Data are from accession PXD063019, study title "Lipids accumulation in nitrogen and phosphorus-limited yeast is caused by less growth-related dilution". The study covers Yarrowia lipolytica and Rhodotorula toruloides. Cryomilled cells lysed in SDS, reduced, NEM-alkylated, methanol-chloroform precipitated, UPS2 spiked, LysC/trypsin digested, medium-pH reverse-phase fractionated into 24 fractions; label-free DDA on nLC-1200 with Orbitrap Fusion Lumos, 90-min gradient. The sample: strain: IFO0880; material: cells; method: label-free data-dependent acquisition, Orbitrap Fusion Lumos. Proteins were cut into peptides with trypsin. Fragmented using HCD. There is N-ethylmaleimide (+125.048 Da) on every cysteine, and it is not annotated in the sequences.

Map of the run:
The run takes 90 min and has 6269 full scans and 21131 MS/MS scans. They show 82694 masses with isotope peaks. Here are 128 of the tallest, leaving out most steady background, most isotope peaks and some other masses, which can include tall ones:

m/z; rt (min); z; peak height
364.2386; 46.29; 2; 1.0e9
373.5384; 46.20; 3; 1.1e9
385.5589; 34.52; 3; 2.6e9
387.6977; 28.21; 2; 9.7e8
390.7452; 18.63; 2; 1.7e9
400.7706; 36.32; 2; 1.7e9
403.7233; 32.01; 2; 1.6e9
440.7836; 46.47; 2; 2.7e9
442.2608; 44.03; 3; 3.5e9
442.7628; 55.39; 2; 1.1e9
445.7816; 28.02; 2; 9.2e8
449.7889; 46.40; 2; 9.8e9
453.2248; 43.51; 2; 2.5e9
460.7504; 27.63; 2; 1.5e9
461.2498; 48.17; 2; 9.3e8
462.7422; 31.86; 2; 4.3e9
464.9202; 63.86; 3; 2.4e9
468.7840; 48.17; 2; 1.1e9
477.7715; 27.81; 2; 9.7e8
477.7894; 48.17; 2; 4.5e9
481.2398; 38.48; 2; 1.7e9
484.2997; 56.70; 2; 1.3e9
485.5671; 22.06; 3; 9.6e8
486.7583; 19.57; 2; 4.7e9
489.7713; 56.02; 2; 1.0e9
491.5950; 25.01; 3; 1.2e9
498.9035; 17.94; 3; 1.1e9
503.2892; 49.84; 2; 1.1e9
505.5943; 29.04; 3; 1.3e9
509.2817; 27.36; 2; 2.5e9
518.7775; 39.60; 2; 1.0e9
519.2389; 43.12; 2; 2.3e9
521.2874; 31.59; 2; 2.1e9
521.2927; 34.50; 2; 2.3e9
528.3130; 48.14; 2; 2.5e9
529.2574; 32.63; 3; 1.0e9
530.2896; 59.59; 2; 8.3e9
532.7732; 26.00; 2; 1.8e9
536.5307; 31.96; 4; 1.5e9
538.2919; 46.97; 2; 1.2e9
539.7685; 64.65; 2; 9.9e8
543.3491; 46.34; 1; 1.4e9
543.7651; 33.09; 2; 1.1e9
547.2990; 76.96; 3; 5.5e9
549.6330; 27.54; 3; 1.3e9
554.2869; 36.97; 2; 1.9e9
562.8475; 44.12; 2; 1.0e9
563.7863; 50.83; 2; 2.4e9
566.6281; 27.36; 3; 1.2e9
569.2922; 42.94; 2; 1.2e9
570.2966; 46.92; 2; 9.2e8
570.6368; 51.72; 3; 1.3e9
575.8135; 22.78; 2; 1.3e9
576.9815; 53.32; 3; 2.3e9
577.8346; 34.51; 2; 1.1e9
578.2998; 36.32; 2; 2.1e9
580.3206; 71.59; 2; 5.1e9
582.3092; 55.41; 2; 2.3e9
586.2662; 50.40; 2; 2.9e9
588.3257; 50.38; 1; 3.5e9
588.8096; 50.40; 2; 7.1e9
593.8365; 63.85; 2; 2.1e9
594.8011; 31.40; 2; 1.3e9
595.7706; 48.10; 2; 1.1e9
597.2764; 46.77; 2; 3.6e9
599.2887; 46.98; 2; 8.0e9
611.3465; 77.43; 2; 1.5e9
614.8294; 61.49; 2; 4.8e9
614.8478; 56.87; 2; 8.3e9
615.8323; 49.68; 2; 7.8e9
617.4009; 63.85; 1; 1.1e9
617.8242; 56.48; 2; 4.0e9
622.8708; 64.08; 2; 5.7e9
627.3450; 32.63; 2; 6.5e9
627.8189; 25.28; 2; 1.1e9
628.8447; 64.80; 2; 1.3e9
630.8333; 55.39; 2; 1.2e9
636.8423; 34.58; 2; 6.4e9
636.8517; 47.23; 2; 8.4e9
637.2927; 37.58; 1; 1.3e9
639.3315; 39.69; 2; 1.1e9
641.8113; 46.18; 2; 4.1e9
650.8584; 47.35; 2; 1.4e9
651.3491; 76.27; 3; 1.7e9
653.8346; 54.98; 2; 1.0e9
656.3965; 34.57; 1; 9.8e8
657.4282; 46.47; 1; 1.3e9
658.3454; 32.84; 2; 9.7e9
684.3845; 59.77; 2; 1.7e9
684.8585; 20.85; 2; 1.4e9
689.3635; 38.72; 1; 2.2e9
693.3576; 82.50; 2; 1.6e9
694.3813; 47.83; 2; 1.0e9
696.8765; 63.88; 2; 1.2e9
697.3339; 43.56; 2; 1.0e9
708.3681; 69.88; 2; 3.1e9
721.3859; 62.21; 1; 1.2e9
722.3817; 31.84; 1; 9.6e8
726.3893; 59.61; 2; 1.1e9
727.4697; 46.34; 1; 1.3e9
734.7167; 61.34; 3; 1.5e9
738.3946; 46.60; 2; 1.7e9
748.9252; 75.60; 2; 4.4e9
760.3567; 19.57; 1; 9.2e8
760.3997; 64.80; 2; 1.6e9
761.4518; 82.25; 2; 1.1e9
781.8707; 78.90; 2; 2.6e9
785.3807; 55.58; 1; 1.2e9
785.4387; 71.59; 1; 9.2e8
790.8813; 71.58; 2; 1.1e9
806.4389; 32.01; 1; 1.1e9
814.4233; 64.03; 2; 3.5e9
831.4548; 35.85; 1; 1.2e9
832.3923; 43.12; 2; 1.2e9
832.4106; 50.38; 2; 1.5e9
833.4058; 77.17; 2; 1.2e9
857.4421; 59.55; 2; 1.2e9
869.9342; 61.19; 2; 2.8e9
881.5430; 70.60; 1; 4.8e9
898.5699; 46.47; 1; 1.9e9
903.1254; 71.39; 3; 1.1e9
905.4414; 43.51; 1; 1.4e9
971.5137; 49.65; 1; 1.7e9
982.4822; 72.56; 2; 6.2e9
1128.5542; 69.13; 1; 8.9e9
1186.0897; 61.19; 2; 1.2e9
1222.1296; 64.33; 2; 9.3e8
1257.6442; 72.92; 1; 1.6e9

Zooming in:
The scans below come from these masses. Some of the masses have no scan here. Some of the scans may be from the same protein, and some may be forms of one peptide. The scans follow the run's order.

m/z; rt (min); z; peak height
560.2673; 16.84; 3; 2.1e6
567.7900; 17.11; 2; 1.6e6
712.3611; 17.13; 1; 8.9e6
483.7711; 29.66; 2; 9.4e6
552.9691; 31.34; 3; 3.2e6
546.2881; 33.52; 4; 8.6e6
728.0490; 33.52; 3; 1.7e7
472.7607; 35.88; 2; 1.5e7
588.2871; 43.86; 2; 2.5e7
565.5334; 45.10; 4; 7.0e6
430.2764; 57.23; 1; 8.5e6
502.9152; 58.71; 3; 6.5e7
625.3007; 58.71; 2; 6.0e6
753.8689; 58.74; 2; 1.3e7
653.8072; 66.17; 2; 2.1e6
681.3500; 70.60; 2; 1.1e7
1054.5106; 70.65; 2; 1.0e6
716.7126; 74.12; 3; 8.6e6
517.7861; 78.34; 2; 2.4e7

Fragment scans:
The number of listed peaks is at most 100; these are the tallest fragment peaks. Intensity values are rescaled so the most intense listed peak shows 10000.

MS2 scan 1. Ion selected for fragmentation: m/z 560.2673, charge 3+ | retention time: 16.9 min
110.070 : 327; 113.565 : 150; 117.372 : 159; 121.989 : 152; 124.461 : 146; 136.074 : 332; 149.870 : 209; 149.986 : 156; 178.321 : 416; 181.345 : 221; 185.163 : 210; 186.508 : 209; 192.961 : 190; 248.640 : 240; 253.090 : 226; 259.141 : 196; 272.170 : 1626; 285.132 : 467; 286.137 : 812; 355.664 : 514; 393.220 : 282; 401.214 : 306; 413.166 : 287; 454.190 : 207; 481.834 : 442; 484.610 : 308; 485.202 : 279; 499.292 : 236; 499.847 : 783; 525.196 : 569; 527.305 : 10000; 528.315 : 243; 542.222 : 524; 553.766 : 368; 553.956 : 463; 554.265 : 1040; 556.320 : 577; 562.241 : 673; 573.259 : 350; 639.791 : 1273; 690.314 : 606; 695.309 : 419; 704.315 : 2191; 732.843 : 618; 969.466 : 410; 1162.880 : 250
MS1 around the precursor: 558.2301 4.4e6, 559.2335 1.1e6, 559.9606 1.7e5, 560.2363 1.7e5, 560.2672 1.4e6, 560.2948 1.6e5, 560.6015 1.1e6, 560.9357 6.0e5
Labelled peaks: 110.07 is H immonium; 272.17 is y2+; 355.66 is y6++; 401.21 is y3+; 485.20 is y9++; 499.29 is b5+; 553.77 is b12++; 554.27 is p-H2O+++; 556.32 is b6+; 562.24 is y11++; 573.26 is y5+; 639.79 is b14++; 695.31 is b15-H2O++; 704.32 is b15++; 969.47 is b11+
Match: RAASIGPGSGDHGDEPR, high
Protein: BY PROTMAP: gi|342319617|gb|EGU11564.1| putative Cyclin binding protein [Rhodotorula glutinis ATCC 204091] (FGENESH: predicted gene_6.109, A0A0K3CJJ1)

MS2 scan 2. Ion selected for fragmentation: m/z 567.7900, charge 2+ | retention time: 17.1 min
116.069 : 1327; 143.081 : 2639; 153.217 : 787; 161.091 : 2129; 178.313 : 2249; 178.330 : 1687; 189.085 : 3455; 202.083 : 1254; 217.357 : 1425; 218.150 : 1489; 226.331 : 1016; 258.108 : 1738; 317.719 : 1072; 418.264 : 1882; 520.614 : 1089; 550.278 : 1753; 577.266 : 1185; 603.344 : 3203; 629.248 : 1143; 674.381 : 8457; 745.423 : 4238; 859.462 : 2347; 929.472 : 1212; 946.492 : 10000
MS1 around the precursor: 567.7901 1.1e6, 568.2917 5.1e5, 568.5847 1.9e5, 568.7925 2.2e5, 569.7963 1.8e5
Labelled peaks: 143.08 is int(AA); 161.09 is a2+; 189.09 is b2+; 202.08 is int(SN); 218.15 is y2+; 258.11 is b3-H2O+; 418.26 is y4+; 603.34 is y6+; 629.25 is b7-NH3+; 674.38 is y7+; 745.42 is y8+; 859.46 is y9+; 929.47 is y10-NH3+; 946.49 is y10+
Match: STSNAANASIAK, very high
Protein: Acyltransferase (AAT19DRAFT_13369, A0A2T0AEC2)

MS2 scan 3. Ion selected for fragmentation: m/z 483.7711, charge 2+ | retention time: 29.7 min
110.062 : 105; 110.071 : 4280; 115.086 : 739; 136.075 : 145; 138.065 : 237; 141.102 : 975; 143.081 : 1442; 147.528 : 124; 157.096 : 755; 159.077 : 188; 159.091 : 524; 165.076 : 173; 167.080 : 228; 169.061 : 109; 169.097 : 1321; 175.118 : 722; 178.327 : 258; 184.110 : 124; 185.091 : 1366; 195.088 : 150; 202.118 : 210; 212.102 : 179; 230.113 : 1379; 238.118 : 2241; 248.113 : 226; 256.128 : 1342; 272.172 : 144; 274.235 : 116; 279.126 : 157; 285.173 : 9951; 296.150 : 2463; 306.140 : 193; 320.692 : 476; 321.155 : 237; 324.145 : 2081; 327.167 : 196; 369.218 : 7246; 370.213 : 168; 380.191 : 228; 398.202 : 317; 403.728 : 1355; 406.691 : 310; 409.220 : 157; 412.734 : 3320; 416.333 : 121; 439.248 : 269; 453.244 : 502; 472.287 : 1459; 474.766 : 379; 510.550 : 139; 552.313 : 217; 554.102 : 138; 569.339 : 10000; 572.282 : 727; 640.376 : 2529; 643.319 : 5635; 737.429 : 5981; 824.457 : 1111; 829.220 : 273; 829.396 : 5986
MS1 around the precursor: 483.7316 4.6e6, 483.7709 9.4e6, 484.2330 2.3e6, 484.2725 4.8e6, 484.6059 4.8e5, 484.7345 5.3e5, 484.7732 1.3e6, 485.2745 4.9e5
Labelled peaks: 115.09 is a2+; 141.10 is int(PA-CO); 143.08 is b2+; 157.10 is int(SP-CO); 159.08 is int(AS); 167.08 is int(SP-H2O); 169.10 is int(PA); 175.12 is y1+; 185.09 is int(SP); 202.12 is a3+; 212.10 is b3-H2O+; 230.11 is b3+; 238.12 is int(ASP-H2O); 256.13 is int(ASP); 285.17 is y5++; 320.69 is y6++; 327.17 is b4+; 369.22 is y7++; 380.19 is b5-H2O+; 398.20 is b5+; 403.73 is y8-H2O++; 412.73 is y8++; 439.25 is y9-H2O++; 472.29 is y4+; 474.77 is p-H2O++; 552.31 is y5-NH3+; 569.34 is y5+; 640.38 is y6+; 737.43 is y7+; 824.46 is y8+
Match: AASPAPPLSR, very high
Protein: BY PROTMAP: gi|342319617|gb|EGU11564.1| putative Cyclin binding protein [Rhodotorula glutinis ATCC 204091] (FGENESH: predicted gene_6.109, A0A0K3CJJ1)
Another precursor seems to contribute: HWAYAYR [z=2] - 324.15 is b2+; 409.22 is y3+; 572.28 is y4+; 643.32 is y5+; 829.40 is y6+

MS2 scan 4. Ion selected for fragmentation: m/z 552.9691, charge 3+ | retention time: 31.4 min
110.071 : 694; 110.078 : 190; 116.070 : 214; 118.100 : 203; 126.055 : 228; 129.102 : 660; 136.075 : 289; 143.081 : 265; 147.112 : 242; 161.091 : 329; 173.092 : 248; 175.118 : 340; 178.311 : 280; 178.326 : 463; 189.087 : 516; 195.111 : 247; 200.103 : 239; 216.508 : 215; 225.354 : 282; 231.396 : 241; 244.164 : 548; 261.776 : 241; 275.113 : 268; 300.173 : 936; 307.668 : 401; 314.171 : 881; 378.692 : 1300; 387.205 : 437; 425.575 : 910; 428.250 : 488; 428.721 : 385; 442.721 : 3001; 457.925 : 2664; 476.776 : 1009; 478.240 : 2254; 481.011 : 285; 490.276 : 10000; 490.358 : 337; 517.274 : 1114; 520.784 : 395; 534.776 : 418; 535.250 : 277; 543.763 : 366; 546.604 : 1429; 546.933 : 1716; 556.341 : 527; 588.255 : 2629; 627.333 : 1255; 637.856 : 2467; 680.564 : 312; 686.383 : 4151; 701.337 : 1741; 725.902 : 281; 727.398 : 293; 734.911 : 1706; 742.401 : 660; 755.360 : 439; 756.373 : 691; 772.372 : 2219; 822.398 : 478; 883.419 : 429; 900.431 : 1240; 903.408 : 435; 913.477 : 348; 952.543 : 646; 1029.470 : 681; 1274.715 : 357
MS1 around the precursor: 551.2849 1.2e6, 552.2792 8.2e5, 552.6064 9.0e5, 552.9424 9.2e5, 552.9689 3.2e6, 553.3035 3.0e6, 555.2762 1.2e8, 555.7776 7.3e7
Labelled peaks: 129.10 is y1-H2O+; 147.11 is y1+; 161.09 is a2+; 189.09 is b2+; 244.16 is y2+; 314.17 is y3-NH3+; 428.25 is y4+; 457.93 is y14+++; 476.78 is y9++; 517.27 is int(PPPGPA); 556.34 is y5+; 637.86 is y13++; 686.38 is y14++; 725.90 is y15-H2O++; 734.91 is y15++; 742.40 is y7+; 952.54 is y9+; 1274.72 is y13+
Match: STPPPGPAPIADKPSPK, very high
Protein: Alpha/Beta hydrolase fold (AAT19DRAFT_9181, A0A2T0AJC6)
Another precursor seems to contribute: RVFSHEQAIGQCR [z=3] - 175.12 is y1+; 490.28 is b4+; 588.26 is y4+; 627.33 is b5+; 701.34 is y5+; 756.37 is b6+; 772.37 is y6+; 900.43 is y7+; 1029.47 is y8+

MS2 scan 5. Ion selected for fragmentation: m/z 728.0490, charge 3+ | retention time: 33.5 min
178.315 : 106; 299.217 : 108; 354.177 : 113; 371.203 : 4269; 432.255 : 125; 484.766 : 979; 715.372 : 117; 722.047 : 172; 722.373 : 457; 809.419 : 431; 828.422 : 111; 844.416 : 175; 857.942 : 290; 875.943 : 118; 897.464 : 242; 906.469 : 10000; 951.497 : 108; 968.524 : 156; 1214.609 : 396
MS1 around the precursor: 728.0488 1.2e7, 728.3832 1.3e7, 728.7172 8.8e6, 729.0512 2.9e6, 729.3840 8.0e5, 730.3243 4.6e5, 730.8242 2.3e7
Labelled peaks: 354.18 is b3-NH3+; 371.20 is b3+; 432.26 is y4+; 484.77 is y9++; 715.37 is y7+; 722.05 is p-H2O+++; 722.37 is p-NH3+++; 809.42 is y16++; 857.94 is y17++; 875.94 is b17++; 897.46 is y18-H2O++; 906.47 is y18++; 951.50 is y9-NH3+; 968.52 is y9+; 1214.61 is b12+
Match: RVDPPPPTGPAEPRPGEGISR, high
Protein: BY PROTMAP: gi|342319617|gb|EGU11564.1| putative Cyclin binding protein [Rhodotorula glutinis ATCC 204091] (FGENESH: predicted gene_6.109, A0A0K3CJJ1)

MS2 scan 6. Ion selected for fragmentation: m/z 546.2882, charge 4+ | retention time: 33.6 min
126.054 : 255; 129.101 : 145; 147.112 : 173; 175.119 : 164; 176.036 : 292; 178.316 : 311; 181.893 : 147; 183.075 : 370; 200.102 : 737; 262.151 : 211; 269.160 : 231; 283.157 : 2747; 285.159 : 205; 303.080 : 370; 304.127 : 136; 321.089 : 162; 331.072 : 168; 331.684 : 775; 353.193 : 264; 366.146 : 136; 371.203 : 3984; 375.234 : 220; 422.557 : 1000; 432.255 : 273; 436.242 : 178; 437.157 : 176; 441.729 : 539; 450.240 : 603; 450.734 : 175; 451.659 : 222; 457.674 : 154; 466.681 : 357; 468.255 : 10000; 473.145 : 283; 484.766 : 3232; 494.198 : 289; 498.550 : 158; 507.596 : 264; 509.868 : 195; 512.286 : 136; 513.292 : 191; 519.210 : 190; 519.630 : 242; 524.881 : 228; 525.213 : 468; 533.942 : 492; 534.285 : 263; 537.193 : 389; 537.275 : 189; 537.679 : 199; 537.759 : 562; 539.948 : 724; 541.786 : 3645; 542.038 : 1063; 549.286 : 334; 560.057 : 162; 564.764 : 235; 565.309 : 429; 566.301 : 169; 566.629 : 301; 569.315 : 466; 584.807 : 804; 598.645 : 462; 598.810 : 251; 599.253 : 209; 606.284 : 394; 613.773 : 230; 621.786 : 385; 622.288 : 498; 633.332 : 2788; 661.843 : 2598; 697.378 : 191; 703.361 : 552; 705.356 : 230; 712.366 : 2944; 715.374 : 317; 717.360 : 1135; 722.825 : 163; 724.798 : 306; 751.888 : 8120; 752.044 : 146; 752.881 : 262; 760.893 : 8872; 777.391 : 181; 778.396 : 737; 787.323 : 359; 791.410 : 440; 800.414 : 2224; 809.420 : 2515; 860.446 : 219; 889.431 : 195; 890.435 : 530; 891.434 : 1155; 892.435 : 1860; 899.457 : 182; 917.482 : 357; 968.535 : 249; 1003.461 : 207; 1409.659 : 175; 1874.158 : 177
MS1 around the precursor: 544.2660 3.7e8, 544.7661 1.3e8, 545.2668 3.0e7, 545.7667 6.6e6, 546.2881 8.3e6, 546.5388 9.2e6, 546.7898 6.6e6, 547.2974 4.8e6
The same neutral mass as scan 5, in a different charge state and at about the same time. Shared peaks include scan 5's b3+, y4+, y7+, y9++ and y16++.
Labelled peaks: 175.12 is y1+; 262.15 is y2+; 283.16 is b5++; 331.68 is b6++; 353.19 is b3-H2O+; 371.20 is b3+; 375.23 is y3+; 422.56 is y12+++; 432.26 is y4+; 436.24 is y8++; 450.24 is b4-H2O+; 450.73 is b9-NH3++; 468.26 is b4+; 484.77 is y9++; 507.60 is y15+++; 534.29 is b11-H2O++; 537.28 is int(PRPGE); 539.95 is y16+++; 541.79 is p-H2O++++; 542.04 is p-NH3++++; 549.29 is y10++; 565.31 is b5+; 584.81 is y11++; 598.81 is b12-H2O++; 633.33 is y12++; 661.84 is y13++; 703.36 is y14-H2O++; 712.37 is y14++; 715.37 is y7+; 751.89 is y15-H2O++; 760.89 is y15++; 800.41 is y16-H2O++; 809.42 is y16++; 917.48 is b9+
Match: RVDPPPPTGPAEPRPGEGISR, very high
Protein: BY PROTMAP: gi|342319617|gb|EGU11564.1| putative Cyclin binding protein [Rhodotorula glutinis ATCC 204091] (FGENESH: predicted gene_6.109, A0A0K3CJJ1)

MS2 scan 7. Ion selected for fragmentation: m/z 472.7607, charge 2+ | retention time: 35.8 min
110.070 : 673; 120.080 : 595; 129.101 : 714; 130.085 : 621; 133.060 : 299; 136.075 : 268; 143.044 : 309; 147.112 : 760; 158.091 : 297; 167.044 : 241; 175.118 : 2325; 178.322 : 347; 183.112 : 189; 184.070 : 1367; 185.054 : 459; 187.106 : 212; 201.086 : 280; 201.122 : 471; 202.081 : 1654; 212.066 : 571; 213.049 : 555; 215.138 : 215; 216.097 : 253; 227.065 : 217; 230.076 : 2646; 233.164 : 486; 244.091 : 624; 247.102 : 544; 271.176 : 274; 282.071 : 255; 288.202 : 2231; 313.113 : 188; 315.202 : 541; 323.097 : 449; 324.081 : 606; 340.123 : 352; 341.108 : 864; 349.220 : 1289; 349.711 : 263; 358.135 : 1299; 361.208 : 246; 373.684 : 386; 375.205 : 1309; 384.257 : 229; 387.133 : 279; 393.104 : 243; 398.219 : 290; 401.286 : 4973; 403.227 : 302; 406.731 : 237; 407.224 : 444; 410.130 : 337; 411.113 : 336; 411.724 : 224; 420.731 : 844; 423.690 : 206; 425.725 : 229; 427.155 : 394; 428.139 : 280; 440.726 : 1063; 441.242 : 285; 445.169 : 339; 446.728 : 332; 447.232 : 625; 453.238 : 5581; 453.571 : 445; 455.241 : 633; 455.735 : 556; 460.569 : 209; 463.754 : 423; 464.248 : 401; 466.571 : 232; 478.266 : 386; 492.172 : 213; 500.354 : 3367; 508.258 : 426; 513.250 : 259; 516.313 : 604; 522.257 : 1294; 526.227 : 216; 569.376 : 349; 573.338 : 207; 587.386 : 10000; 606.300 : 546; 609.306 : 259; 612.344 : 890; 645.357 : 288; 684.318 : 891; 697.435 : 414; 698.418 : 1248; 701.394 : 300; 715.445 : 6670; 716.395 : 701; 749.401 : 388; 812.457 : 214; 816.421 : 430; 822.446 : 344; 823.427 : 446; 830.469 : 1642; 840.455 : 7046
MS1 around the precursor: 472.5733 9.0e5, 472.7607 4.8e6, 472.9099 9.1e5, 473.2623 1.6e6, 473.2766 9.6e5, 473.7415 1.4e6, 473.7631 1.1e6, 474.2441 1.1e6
Labelled peaks: 158.09 is y1-NH3+; 175.12 is y1+; 187.11 is int(SV); 202.08 is a2+; 212.07 is b2-H2O+; 213.05 is b2-NH3+; 216.10 is int(QS); 230.08 is b2+; 244.09 is int(DQ); 271.18 is y2-NH3+; 288.20 is y2+; 340.12 is b3-H2O+; 341.11 is b3-NH3+; 349.22 is y6-H2O++; 349.71 is y6-NH3++; 358.14 is b3+; 384.26 is y3-NH3+; 401.29 is y3+; 406.73 is y7-H2O++; 407.22 is y7-NH3++; 427.16 is b4-H2O+; 428.14 is b4-NH3+; 445.17 is b4+; 463.75 is p-H2O++; 464.25 is p-NH3++; 500.35 is y4+; 526.23 is b5-H2O+; 569.38 is y5-H2O+; 587.39 is y5+; 697.44 is y6-H2O+; 698.42 is y6-NH3+; 715.45 is y6+; 812.46 is y7-H2O+; 830.47 is y7+
Match: NDQSVLLR, very high
Protein: Acyltransferase (AAT19DRAFT_13369, A0A2T0AEC2)

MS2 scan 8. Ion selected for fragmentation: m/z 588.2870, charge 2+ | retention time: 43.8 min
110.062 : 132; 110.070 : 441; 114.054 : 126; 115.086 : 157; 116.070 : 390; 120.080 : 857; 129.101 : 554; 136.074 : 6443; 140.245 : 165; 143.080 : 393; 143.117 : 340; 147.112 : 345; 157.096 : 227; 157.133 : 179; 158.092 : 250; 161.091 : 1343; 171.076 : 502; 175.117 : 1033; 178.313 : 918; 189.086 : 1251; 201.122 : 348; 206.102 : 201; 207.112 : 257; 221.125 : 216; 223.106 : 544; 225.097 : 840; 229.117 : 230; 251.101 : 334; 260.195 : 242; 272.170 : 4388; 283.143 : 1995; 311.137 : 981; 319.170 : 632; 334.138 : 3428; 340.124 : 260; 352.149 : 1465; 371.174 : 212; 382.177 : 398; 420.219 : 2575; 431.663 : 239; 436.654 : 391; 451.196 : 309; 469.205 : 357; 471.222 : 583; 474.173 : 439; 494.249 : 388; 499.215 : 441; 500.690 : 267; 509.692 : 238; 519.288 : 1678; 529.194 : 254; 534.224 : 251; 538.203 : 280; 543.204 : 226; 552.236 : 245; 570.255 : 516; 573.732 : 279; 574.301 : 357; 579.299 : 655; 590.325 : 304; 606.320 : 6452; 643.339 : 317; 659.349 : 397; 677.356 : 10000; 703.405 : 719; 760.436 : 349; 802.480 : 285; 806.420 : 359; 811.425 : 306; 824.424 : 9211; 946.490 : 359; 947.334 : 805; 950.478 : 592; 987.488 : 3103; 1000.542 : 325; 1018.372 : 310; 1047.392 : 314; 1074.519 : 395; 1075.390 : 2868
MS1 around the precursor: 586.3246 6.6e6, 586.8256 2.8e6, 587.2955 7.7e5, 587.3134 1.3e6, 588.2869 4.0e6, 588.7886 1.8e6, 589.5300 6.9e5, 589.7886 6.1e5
Labelled peaks: 120.08 is F immonium; 136.07 is Y immonium; 158.09 is y1-NH3+; 161.09 is a2+; 171.08 is b2-H2O+; 175.12 is y1+; 189.09 is b2+; 201.12 is int(VT); 223.11 is int(SY-CO); 251.10 is int(SY); 283.14 is int(YF-CO); 311.14 is int(YF); 319.17 is y3+; 334.14 is b3-H2O+; 352.15 is b3+; 382.18 is int(YFA); 420.22 is y4+; 469.21 is int(SYFA); 471.22 is a4+; 494.25 is y9++; 499.22 is b4+; 519.29 is y5+; 570.26 is b5+; 606.32 is y6+; 659.35 is y7-H2O+; 677.36 is y7+; 806.42 is y8-H2O+; 824.42 is y8+; 987.49 is y9+; 1074.52 is y10+
Match: TSYFASVTSGR, very high
Protein: BY PROTMAP: gi|342319617|gb|EGU11564.1| putative Cyclin binding protein [Rhodotorula glutinis ATCC 204091] (FGENESH: predicted gene_6.109, A0A0K3CJJ1)

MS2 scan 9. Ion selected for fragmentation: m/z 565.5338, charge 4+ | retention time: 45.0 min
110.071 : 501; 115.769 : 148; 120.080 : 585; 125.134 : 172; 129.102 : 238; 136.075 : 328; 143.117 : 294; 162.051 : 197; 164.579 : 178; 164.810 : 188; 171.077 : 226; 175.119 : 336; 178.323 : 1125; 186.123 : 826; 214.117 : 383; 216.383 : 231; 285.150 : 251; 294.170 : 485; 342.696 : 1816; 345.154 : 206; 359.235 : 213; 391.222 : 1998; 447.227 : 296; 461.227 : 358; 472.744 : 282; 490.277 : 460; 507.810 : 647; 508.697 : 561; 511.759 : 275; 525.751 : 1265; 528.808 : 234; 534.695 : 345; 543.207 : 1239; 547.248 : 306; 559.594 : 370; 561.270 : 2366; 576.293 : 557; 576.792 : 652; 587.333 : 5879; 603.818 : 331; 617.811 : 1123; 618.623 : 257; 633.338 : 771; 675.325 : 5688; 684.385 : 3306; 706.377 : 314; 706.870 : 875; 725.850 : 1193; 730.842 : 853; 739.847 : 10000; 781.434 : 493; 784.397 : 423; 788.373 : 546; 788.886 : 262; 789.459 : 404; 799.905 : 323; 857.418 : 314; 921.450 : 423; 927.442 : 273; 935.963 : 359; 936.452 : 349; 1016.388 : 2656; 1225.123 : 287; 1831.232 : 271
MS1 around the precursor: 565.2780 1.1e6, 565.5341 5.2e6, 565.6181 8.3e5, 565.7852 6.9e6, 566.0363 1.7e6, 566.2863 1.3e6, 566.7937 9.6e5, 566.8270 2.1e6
Labelled peaks: 110.07 is H immonium; 175.12 is y1+; 294.17 is y5++; 342.70 is y6++; 391.22 is y7++; 447.23 is y8-NH3++; 461.23 is b7++; 490.28 is y4+; 525.75 is b8++; 561.27 is b9++; 587.33 is y5+; 617.81 is b10++; 675.33 is b11++; 684.39 is y6+; 730.84 is b12-H2O++; 739.85 is b12++; 781.43 is y7+; 784.40 is b6+; 788.37 is b13++; 921.45 is b7+
Match: LREQQEHEALDEPPPAMLR, very high
Protein: BY PROTMAP: gi|342319617|gb|EGU11564.1| putative Cyclin binding protein [Rhodotorula glutinis ATCC 204091] (FGENESH: predicted gene_6.109, A0A0K3CJJ1)

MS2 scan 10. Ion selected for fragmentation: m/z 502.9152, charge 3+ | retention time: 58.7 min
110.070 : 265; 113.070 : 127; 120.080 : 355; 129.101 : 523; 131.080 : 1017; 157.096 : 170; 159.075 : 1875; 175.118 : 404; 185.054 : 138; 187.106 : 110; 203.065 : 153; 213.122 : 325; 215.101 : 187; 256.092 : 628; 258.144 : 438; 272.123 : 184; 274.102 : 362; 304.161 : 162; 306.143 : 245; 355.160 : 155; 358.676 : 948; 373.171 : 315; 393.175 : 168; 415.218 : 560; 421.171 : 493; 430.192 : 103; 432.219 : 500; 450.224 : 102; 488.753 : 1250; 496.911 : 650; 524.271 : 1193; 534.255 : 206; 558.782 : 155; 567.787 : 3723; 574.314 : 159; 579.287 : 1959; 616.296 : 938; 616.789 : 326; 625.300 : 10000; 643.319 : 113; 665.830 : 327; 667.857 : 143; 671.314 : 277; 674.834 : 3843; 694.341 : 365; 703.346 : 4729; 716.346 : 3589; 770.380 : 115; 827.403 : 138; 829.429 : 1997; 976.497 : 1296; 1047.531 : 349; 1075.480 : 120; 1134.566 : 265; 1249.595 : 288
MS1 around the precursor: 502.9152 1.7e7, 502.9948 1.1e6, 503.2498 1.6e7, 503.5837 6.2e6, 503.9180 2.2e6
Labelled peaks: 110.07 is H immonium; 120.08 is F immonium; 129.10 is int(GV-CO); 131.08 is a2+; 157.10 is int(GV); 159.08 is b2+; 175.12 is y1+; 185.05 is int(DS-H2O); 187.11 is int(VD-CO); 203.07 is int(DS); 215.10 is int(VD); 256.09 is int(DSA-H2O); 258.14 is b3+; 272.12 is int(GVD); 274.10 is int(DSA); 304.16 is y2+; 306.14 is int(SAF); 355.16 is b4-H2O+; 358.68 is y5++; 373.17 is b4+; 415.22 is y6++; 421.17 is int(DSAF); 432.22 is y3+; 450.22 is y11+++; 488.75 is y7++; 496.91 is p-H2O+++; 524.27 is y8++; 558.78 is y9-H2O++; 567.79 is y9++; 579.29 is y4+; 616.30 is y10-H2O++; 616.79 is y10-NH3++; 625.30 is y10++; 665.83 is y11-H2O++; 674.83 is y11++; 694.34 is y12-H2O++; 703.35 is y12++; 716.35 is y5+; 829.43 is y6+; 976.50 is y7+; 1047.53 is y8+; 1134.57 is y9+; 1249.60 is y10+
Match: TGVDSAFLHFQER, very high
Protein: Proteophosphoglycan ppg4 (AAT19DRAFT_10590, A0A2S9ZZ68)

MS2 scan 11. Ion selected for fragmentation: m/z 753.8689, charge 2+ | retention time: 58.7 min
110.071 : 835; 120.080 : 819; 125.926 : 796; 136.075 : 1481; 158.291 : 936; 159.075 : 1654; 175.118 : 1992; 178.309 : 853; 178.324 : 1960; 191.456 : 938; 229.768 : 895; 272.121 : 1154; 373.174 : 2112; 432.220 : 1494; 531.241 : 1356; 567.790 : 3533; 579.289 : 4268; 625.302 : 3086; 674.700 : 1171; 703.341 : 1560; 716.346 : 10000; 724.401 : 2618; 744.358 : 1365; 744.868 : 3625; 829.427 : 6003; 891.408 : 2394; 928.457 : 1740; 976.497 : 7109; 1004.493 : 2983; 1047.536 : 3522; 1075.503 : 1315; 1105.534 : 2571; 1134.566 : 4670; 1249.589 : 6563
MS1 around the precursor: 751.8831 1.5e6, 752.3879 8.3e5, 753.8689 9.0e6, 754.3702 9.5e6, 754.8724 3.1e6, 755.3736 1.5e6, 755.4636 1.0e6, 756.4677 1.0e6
Same neutral mass as scan 10, at another charge and at about the same time. Recurring here: scan 10's y6+, y7+, y8+, y9+, y9++, y10+, y10++ and y12++.
Labelled peaks: 110.07 is H immonium; 120.08 is F immonium; 159.08 is b2+; 175.12 is y1+; 373.17 is b4+; 432.22 is y3+; 531.24 is b6+; 567.79 is y9++; 579.29 is y4+; 625.30 is y10++; 703.34 is y12++; 716.35 is y5+; 744.87 is p-H2O++; 829.43 is y6+; 928.46 is b9+; 976.50 is y7+; 1047.54 is y8+; 1075.50 is b10+; 1134.57 is y9+; 1249.59 is y10+
Match: TGVDSAFLHFQER, very high
Protein: Proteophosphoglycan ppg4 (AAT19DRAFT_10590, A0A2S9ZZ68)

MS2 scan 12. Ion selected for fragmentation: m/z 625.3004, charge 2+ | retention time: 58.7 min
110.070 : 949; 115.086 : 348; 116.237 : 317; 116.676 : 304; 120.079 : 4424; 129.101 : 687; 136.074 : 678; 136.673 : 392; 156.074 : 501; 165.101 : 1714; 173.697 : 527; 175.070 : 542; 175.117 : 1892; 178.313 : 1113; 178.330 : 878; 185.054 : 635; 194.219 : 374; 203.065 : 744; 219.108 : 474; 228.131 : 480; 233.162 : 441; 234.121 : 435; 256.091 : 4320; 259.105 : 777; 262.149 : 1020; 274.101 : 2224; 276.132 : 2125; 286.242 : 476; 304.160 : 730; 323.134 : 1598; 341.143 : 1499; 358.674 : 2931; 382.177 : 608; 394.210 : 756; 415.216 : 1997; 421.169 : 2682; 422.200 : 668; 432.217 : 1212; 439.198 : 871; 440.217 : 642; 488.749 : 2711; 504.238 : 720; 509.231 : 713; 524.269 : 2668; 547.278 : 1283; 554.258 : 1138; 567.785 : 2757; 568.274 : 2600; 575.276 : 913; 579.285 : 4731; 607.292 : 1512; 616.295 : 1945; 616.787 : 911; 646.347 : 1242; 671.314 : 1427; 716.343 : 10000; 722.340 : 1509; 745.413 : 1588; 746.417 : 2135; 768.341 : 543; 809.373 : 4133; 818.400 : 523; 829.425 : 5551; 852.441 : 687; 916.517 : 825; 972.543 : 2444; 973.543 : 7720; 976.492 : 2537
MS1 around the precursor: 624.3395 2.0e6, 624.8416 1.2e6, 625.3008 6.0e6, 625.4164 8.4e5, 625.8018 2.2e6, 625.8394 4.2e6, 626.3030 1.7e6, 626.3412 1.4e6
Relative to scan 11, the neutral mass is about 257.14 Da lighter. The peaks in common include that scan's y1+, y3+, y4+, y5+, y6+, y7+ and y9++. Moved by the same mass: that scan's b6+ to 274.10 (b3+ here), b9+ to 671.31 (b6+ here).
Labelled peaks: 110.07 is H immonium; 120.08 is F immonium; 175.07 is a2+; 175.12 is y1+; 185.05 is b2-H2O+; 203.07 is b2+; 256.09 is b3-H2O+; 274.10 is b3+; 276.13 is int(FQ); 304.16 is y2+; 358.67 is y5++; 415.22 is y6++; 421.17 is b4+; 432.22 is y3+; 488.75 is y7++; 524.27 is y8++; 567.79 is y9++; 579.29 is y4+; 616.30 is p-H2O++; 616.79 is p-NH3++; 671.31 is b6+; 716.34 is y5+; 829.43 is y6+; 976.49 is y7+
Match: DSAFLHFQER, very high
Protein: Proteophosphoglycan ppg4 (AAT19DRAFT_10590, A0A2S9ZZ68)

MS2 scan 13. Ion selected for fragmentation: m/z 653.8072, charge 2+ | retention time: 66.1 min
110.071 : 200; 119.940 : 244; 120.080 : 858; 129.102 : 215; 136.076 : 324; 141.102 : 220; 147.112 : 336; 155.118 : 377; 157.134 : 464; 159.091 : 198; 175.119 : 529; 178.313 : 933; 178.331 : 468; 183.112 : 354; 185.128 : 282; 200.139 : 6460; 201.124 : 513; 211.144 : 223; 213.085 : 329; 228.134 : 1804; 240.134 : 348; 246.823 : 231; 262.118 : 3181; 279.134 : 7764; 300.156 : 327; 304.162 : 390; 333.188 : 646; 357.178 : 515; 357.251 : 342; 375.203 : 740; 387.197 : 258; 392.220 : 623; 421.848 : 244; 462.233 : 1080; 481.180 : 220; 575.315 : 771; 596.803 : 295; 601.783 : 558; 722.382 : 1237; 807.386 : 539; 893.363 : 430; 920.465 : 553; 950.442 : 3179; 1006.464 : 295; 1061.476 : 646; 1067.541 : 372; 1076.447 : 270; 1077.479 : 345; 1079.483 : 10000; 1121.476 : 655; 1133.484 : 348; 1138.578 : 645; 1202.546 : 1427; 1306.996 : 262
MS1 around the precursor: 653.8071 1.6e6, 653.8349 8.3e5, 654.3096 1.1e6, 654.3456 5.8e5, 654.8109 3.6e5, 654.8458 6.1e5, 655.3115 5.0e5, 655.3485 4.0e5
Labelled peaks: 120.08 is F immonium; 175.12 is y1+; 200.14 is a2+; 228.13 is b2+; 300.16 is int(IEG); 333.19 is y3+; 357.18 is b3+; 462.23 is y4+; 575.32 is y5+; 722.38 is y6+; 950.44 is y7+; 1061.48 is y8-H2O+; 1079.48 is y8+
Match: NIECFIEGTR, very high
Protein: Acyltransferase (AAT19DRAFT_13369, A0A2T0AEC2)

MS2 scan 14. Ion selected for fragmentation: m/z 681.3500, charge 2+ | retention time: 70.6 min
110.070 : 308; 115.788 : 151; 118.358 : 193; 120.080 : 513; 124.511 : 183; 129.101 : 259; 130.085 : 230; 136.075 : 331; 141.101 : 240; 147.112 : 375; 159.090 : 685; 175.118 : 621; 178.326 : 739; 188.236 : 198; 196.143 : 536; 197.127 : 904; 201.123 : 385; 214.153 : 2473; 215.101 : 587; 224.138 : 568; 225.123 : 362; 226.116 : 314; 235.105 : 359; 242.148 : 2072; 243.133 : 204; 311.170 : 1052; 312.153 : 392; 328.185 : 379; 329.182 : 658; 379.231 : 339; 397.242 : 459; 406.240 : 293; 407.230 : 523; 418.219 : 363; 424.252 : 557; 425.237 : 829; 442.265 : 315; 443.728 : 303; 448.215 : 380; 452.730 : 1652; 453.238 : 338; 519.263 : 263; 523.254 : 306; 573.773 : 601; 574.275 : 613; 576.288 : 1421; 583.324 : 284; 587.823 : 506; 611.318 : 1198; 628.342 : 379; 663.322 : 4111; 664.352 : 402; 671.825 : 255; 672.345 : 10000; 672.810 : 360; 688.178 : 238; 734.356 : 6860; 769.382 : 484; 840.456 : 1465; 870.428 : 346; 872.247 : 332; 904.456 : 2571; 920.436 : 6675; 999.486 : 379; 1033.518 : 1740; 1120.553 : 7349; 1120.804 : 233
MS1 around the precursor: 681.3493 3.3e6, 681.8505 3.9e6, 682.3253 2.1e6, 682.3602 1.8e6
Labelled peaks: 159.09 is W immonium; 175.12 is y1+; 201.12 is int(LS); 214.15 is a2+; 224.14 is b2-H2O+; 225.12 is b2-NH3+; 242.15 is b2+; 311.17 is b3-H2O+; 312.15 is b3-NH3+; 329.18 is b3+; 418.22 is y3+; 424.25 is b4-H2O+; 425.24 is b4-NH3+; 442.27 is b4+; 519.26 is y4+; 576.29 is y5+; 611.32 is b5-NH3+; 628.34 is b5+; 663.32 is y6+; 672.35 is p-H2O++; 734.36 is y7+; 769.38 is b7-NH3+; 920.44 is y8+; 1033.52 is y9+; 1120.55 is y10+
Match: QLSLWASGTGWR, very high
Protein: Acyltransferase (AAT19DRAFT_13369, A0A2T0AEC2)

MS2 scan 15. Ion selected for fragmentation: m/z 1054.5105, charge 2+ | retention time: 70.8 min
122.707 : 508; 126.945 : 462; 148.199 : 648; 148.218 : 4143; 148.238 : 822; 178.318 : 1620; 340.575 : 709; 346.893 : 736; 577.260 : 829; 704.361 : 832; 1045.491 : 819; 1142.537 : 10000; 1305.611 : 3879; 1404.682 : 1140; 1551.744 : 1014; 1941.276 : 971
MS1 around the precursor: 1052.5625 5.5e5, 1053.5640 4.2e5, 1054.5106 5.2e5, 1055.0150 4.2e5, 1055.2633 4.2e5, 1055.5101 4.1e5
Labelled peaks: 704.36 is b6+; 1045.49 is y10+; 1142.54 is y11+; 1305.61 is y12+; 1404.68 is y13+; 1551.74 is y14+
Match: LLSNEFVYPPDGLEANSDK, high
Protein: Acyltransferase (AAT19DRAFT_13369, A0A2T0AEC2)

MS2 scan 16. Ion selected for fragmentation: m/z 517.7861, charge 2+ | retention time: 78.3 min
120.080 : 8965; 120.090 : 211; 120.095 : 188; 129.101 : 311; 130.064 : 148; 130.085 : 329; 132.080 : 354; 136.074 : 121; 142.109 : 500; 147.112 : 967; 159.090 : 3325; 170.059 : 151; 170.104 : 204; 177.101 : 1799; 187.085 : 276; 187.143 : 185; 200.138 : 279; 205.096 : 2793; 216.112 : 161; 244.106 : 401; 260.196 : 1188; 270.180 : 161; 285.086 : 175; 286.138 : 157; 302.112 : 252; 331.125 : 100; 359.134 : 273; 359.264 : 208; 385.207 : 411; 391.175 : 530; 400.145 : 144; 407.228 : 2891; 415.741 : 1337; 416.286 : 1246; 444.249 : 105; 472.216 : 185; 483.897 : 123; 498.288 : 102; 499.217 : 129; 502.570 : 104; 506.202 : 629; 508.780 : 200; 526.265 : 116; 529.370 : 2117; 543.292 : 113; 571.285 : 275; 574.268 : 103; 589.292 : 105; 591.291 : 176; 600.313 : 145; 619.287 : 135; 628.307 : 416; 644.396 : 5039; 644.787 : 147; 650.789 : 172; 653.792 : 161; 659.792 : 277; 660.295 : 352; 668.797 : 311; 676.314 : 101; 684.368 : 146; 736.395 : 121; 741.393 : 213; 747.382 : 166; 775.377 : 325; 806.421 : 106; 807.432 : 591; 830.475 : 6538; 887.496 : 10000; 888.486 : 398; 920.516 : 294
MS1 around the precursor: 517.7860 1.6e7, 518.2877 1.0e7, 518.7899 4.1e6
Labelled peaks: 120.08 is F immonium; 129.10 is y1-H2O+; 130.09 is y1-NH3+; 147.11 is y1+; 159.09 is W immonium; 177.10 is a2+; 187.09 is b2-H2O+; 205.10 is b2+; 216.11 is int(GW-CO); 244.11 is int(GW); 260.20 is y2+; 270.18 is int(LGV); 286.14 is int(DLG); 302.11 is int(WD); 359.13 is int(GWD); 359.26 is y3+; 385.21 is int(DLGV); 391.18 is b3+; 407.23 is y7-NH3++; 415.74 is y7++; 416.29 is y4+; 444.25 is y8++; 472.22 is int(GWDL); 506.20 is b4+; 508.78 is p-H2O++; 529.37 is y5+; 591.29 is a5+; 619.29 is b5+; 644.40 is y6+; 676.31 is b6+; 747.38 is a7+; 775.38 is b7+; 830.48 is y7+; 887.50 is y8+
Match: FGWDLGVIK, very high
Protein: BY PROTMAP: gi|342319617|gb|EGU11564.1| putative Cyclin binding protein [Rhodotorula glutinis ATCC 204091] (FGENESH: predicted gene_6.109, A0A0K3CJJ1)

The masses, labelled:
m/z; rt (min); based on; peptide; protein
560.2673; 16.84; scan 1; RAASIGPGSGDHGDEPR; BY PROTMAP: gi|342319617|gb|EGU11564.1| putative Cyclin binding protein [Rhodotorula glutinis ATCC 204091] (A0A0K3CJJ1)
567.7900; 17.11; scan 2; STSNAANASIAK; Acyltransferase (A0A2T0AEC2)
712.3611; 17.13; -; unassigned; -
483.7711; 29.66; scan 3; AASPAPPLSR; BY PROTMAP: gi|342319617|gb|EGU11564.1| putative Cyclin binding protein [Rhodotorula glutinis ATCC 204091] (A0A0K3CJJ1)
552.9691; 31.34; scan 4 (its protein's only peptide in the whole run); STPPPGPAPIADKPSPK; Alpha/Beta hydrolase fold (A0A2T0AJC6) (rests on one peptide)
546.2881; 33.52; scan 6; RVDPPPPTGPAEPRPGEGISR; BY PROTMAP: gi|342319617|gb|EGU11564.1| putative Cyclin binding protein [Rhodotorula glutinis ATCC 204091] (A0A0K3CJJ1)
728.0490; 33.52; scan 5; RVDPPPPTGPAEPRPGEGISR; BY PROTMAP: gi|342319617|gb|EGU11564.1| putative Cyclin binding protein [Rhodotorula glutinis ATCC 204091] (A0A0K3CJJ1)
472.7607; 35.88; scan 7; NDQSVLLR; Acyltransferase (A0A2T0AEC2)
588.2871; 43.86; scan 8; TSYFASVTSGR; BY PROTMAP: gi|342319617|gb|EGU11564.1| putative Cyclin binding protein [Rhodotorula glutinis ATCC 204091] (A0A0K3CJJ1)
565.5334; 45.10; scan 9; LREQQEHEALDEPPPAMLR; BY PROTMAP: gi|342319617|gb|EGU11564.1| putative Cyclin binding protein [Rhodotorula glutinis ATCC 204091] (A0A0K3CJJ1)
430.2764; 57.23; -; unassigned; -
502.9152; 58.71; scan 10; TGVDSAFLHFQER; Proteophosphoglycan ppg4 (A0A2S9ZZ68)
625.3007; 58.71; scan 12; DSAFLHFQER; Proteophosphoglycan ppg4 (A0A2S9ZZ68)
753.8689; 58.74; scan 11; TGVDSAFLHFQER; Proteophosphoglycan ppg4 (A0A2S9ZZ68)
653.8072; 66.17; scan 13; NIECFIEGTR; Acyltransferase (A0A2T0AEC2)
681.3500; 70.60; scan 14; QLSLWASGTGWR; Acyltransferase (A0A2T0AEC2)
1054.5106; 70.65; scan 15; LLSNEFVYPPDGLEANSDK; Acyltransferase (A0A2T0AEC2)
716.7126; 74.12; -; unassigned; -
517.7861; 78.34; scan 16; FGWDLGVIK; BY PROTMAP: gi|342319617|gb|EGU11564.1| putative Cyclin binding protein [Rhodotorula glutinis ATCC 204091] (A0A0K3CJJ1)

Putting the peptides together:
- Scans 1, 3, 5, 6, 8, 9 and 16: 6 peptides of BY PROTMAP: gi|342319617|gb|EGU11564.1| putative Cyclin binding protein [Rhodotorula glutinis ATCC 204091] (FGENESH: predicted gene_6.109, A0A0K3CJJ1). These scans cover residues 418-426, 664-673, 697-717, 734-752, 815-831 and 1371-1381 of its 2193 residues.
- Scans 2, 7, 13, 14 and 15: 5 peptides of Acyltransferase (AAT19DRAFT_13369, A0A2T0AEC2). These scans cover residues 98-109, 315-324, 438-445, 595-613 and 736-747 of its 850 residues.
- Scans 10, 11 and 12: 2 peptides of Proteophosphoglycan ppg4 (AAT19DRAFT_10590, A0A2S9ZZ68). These scans cover residues 1036-1048 of its 1158 residues.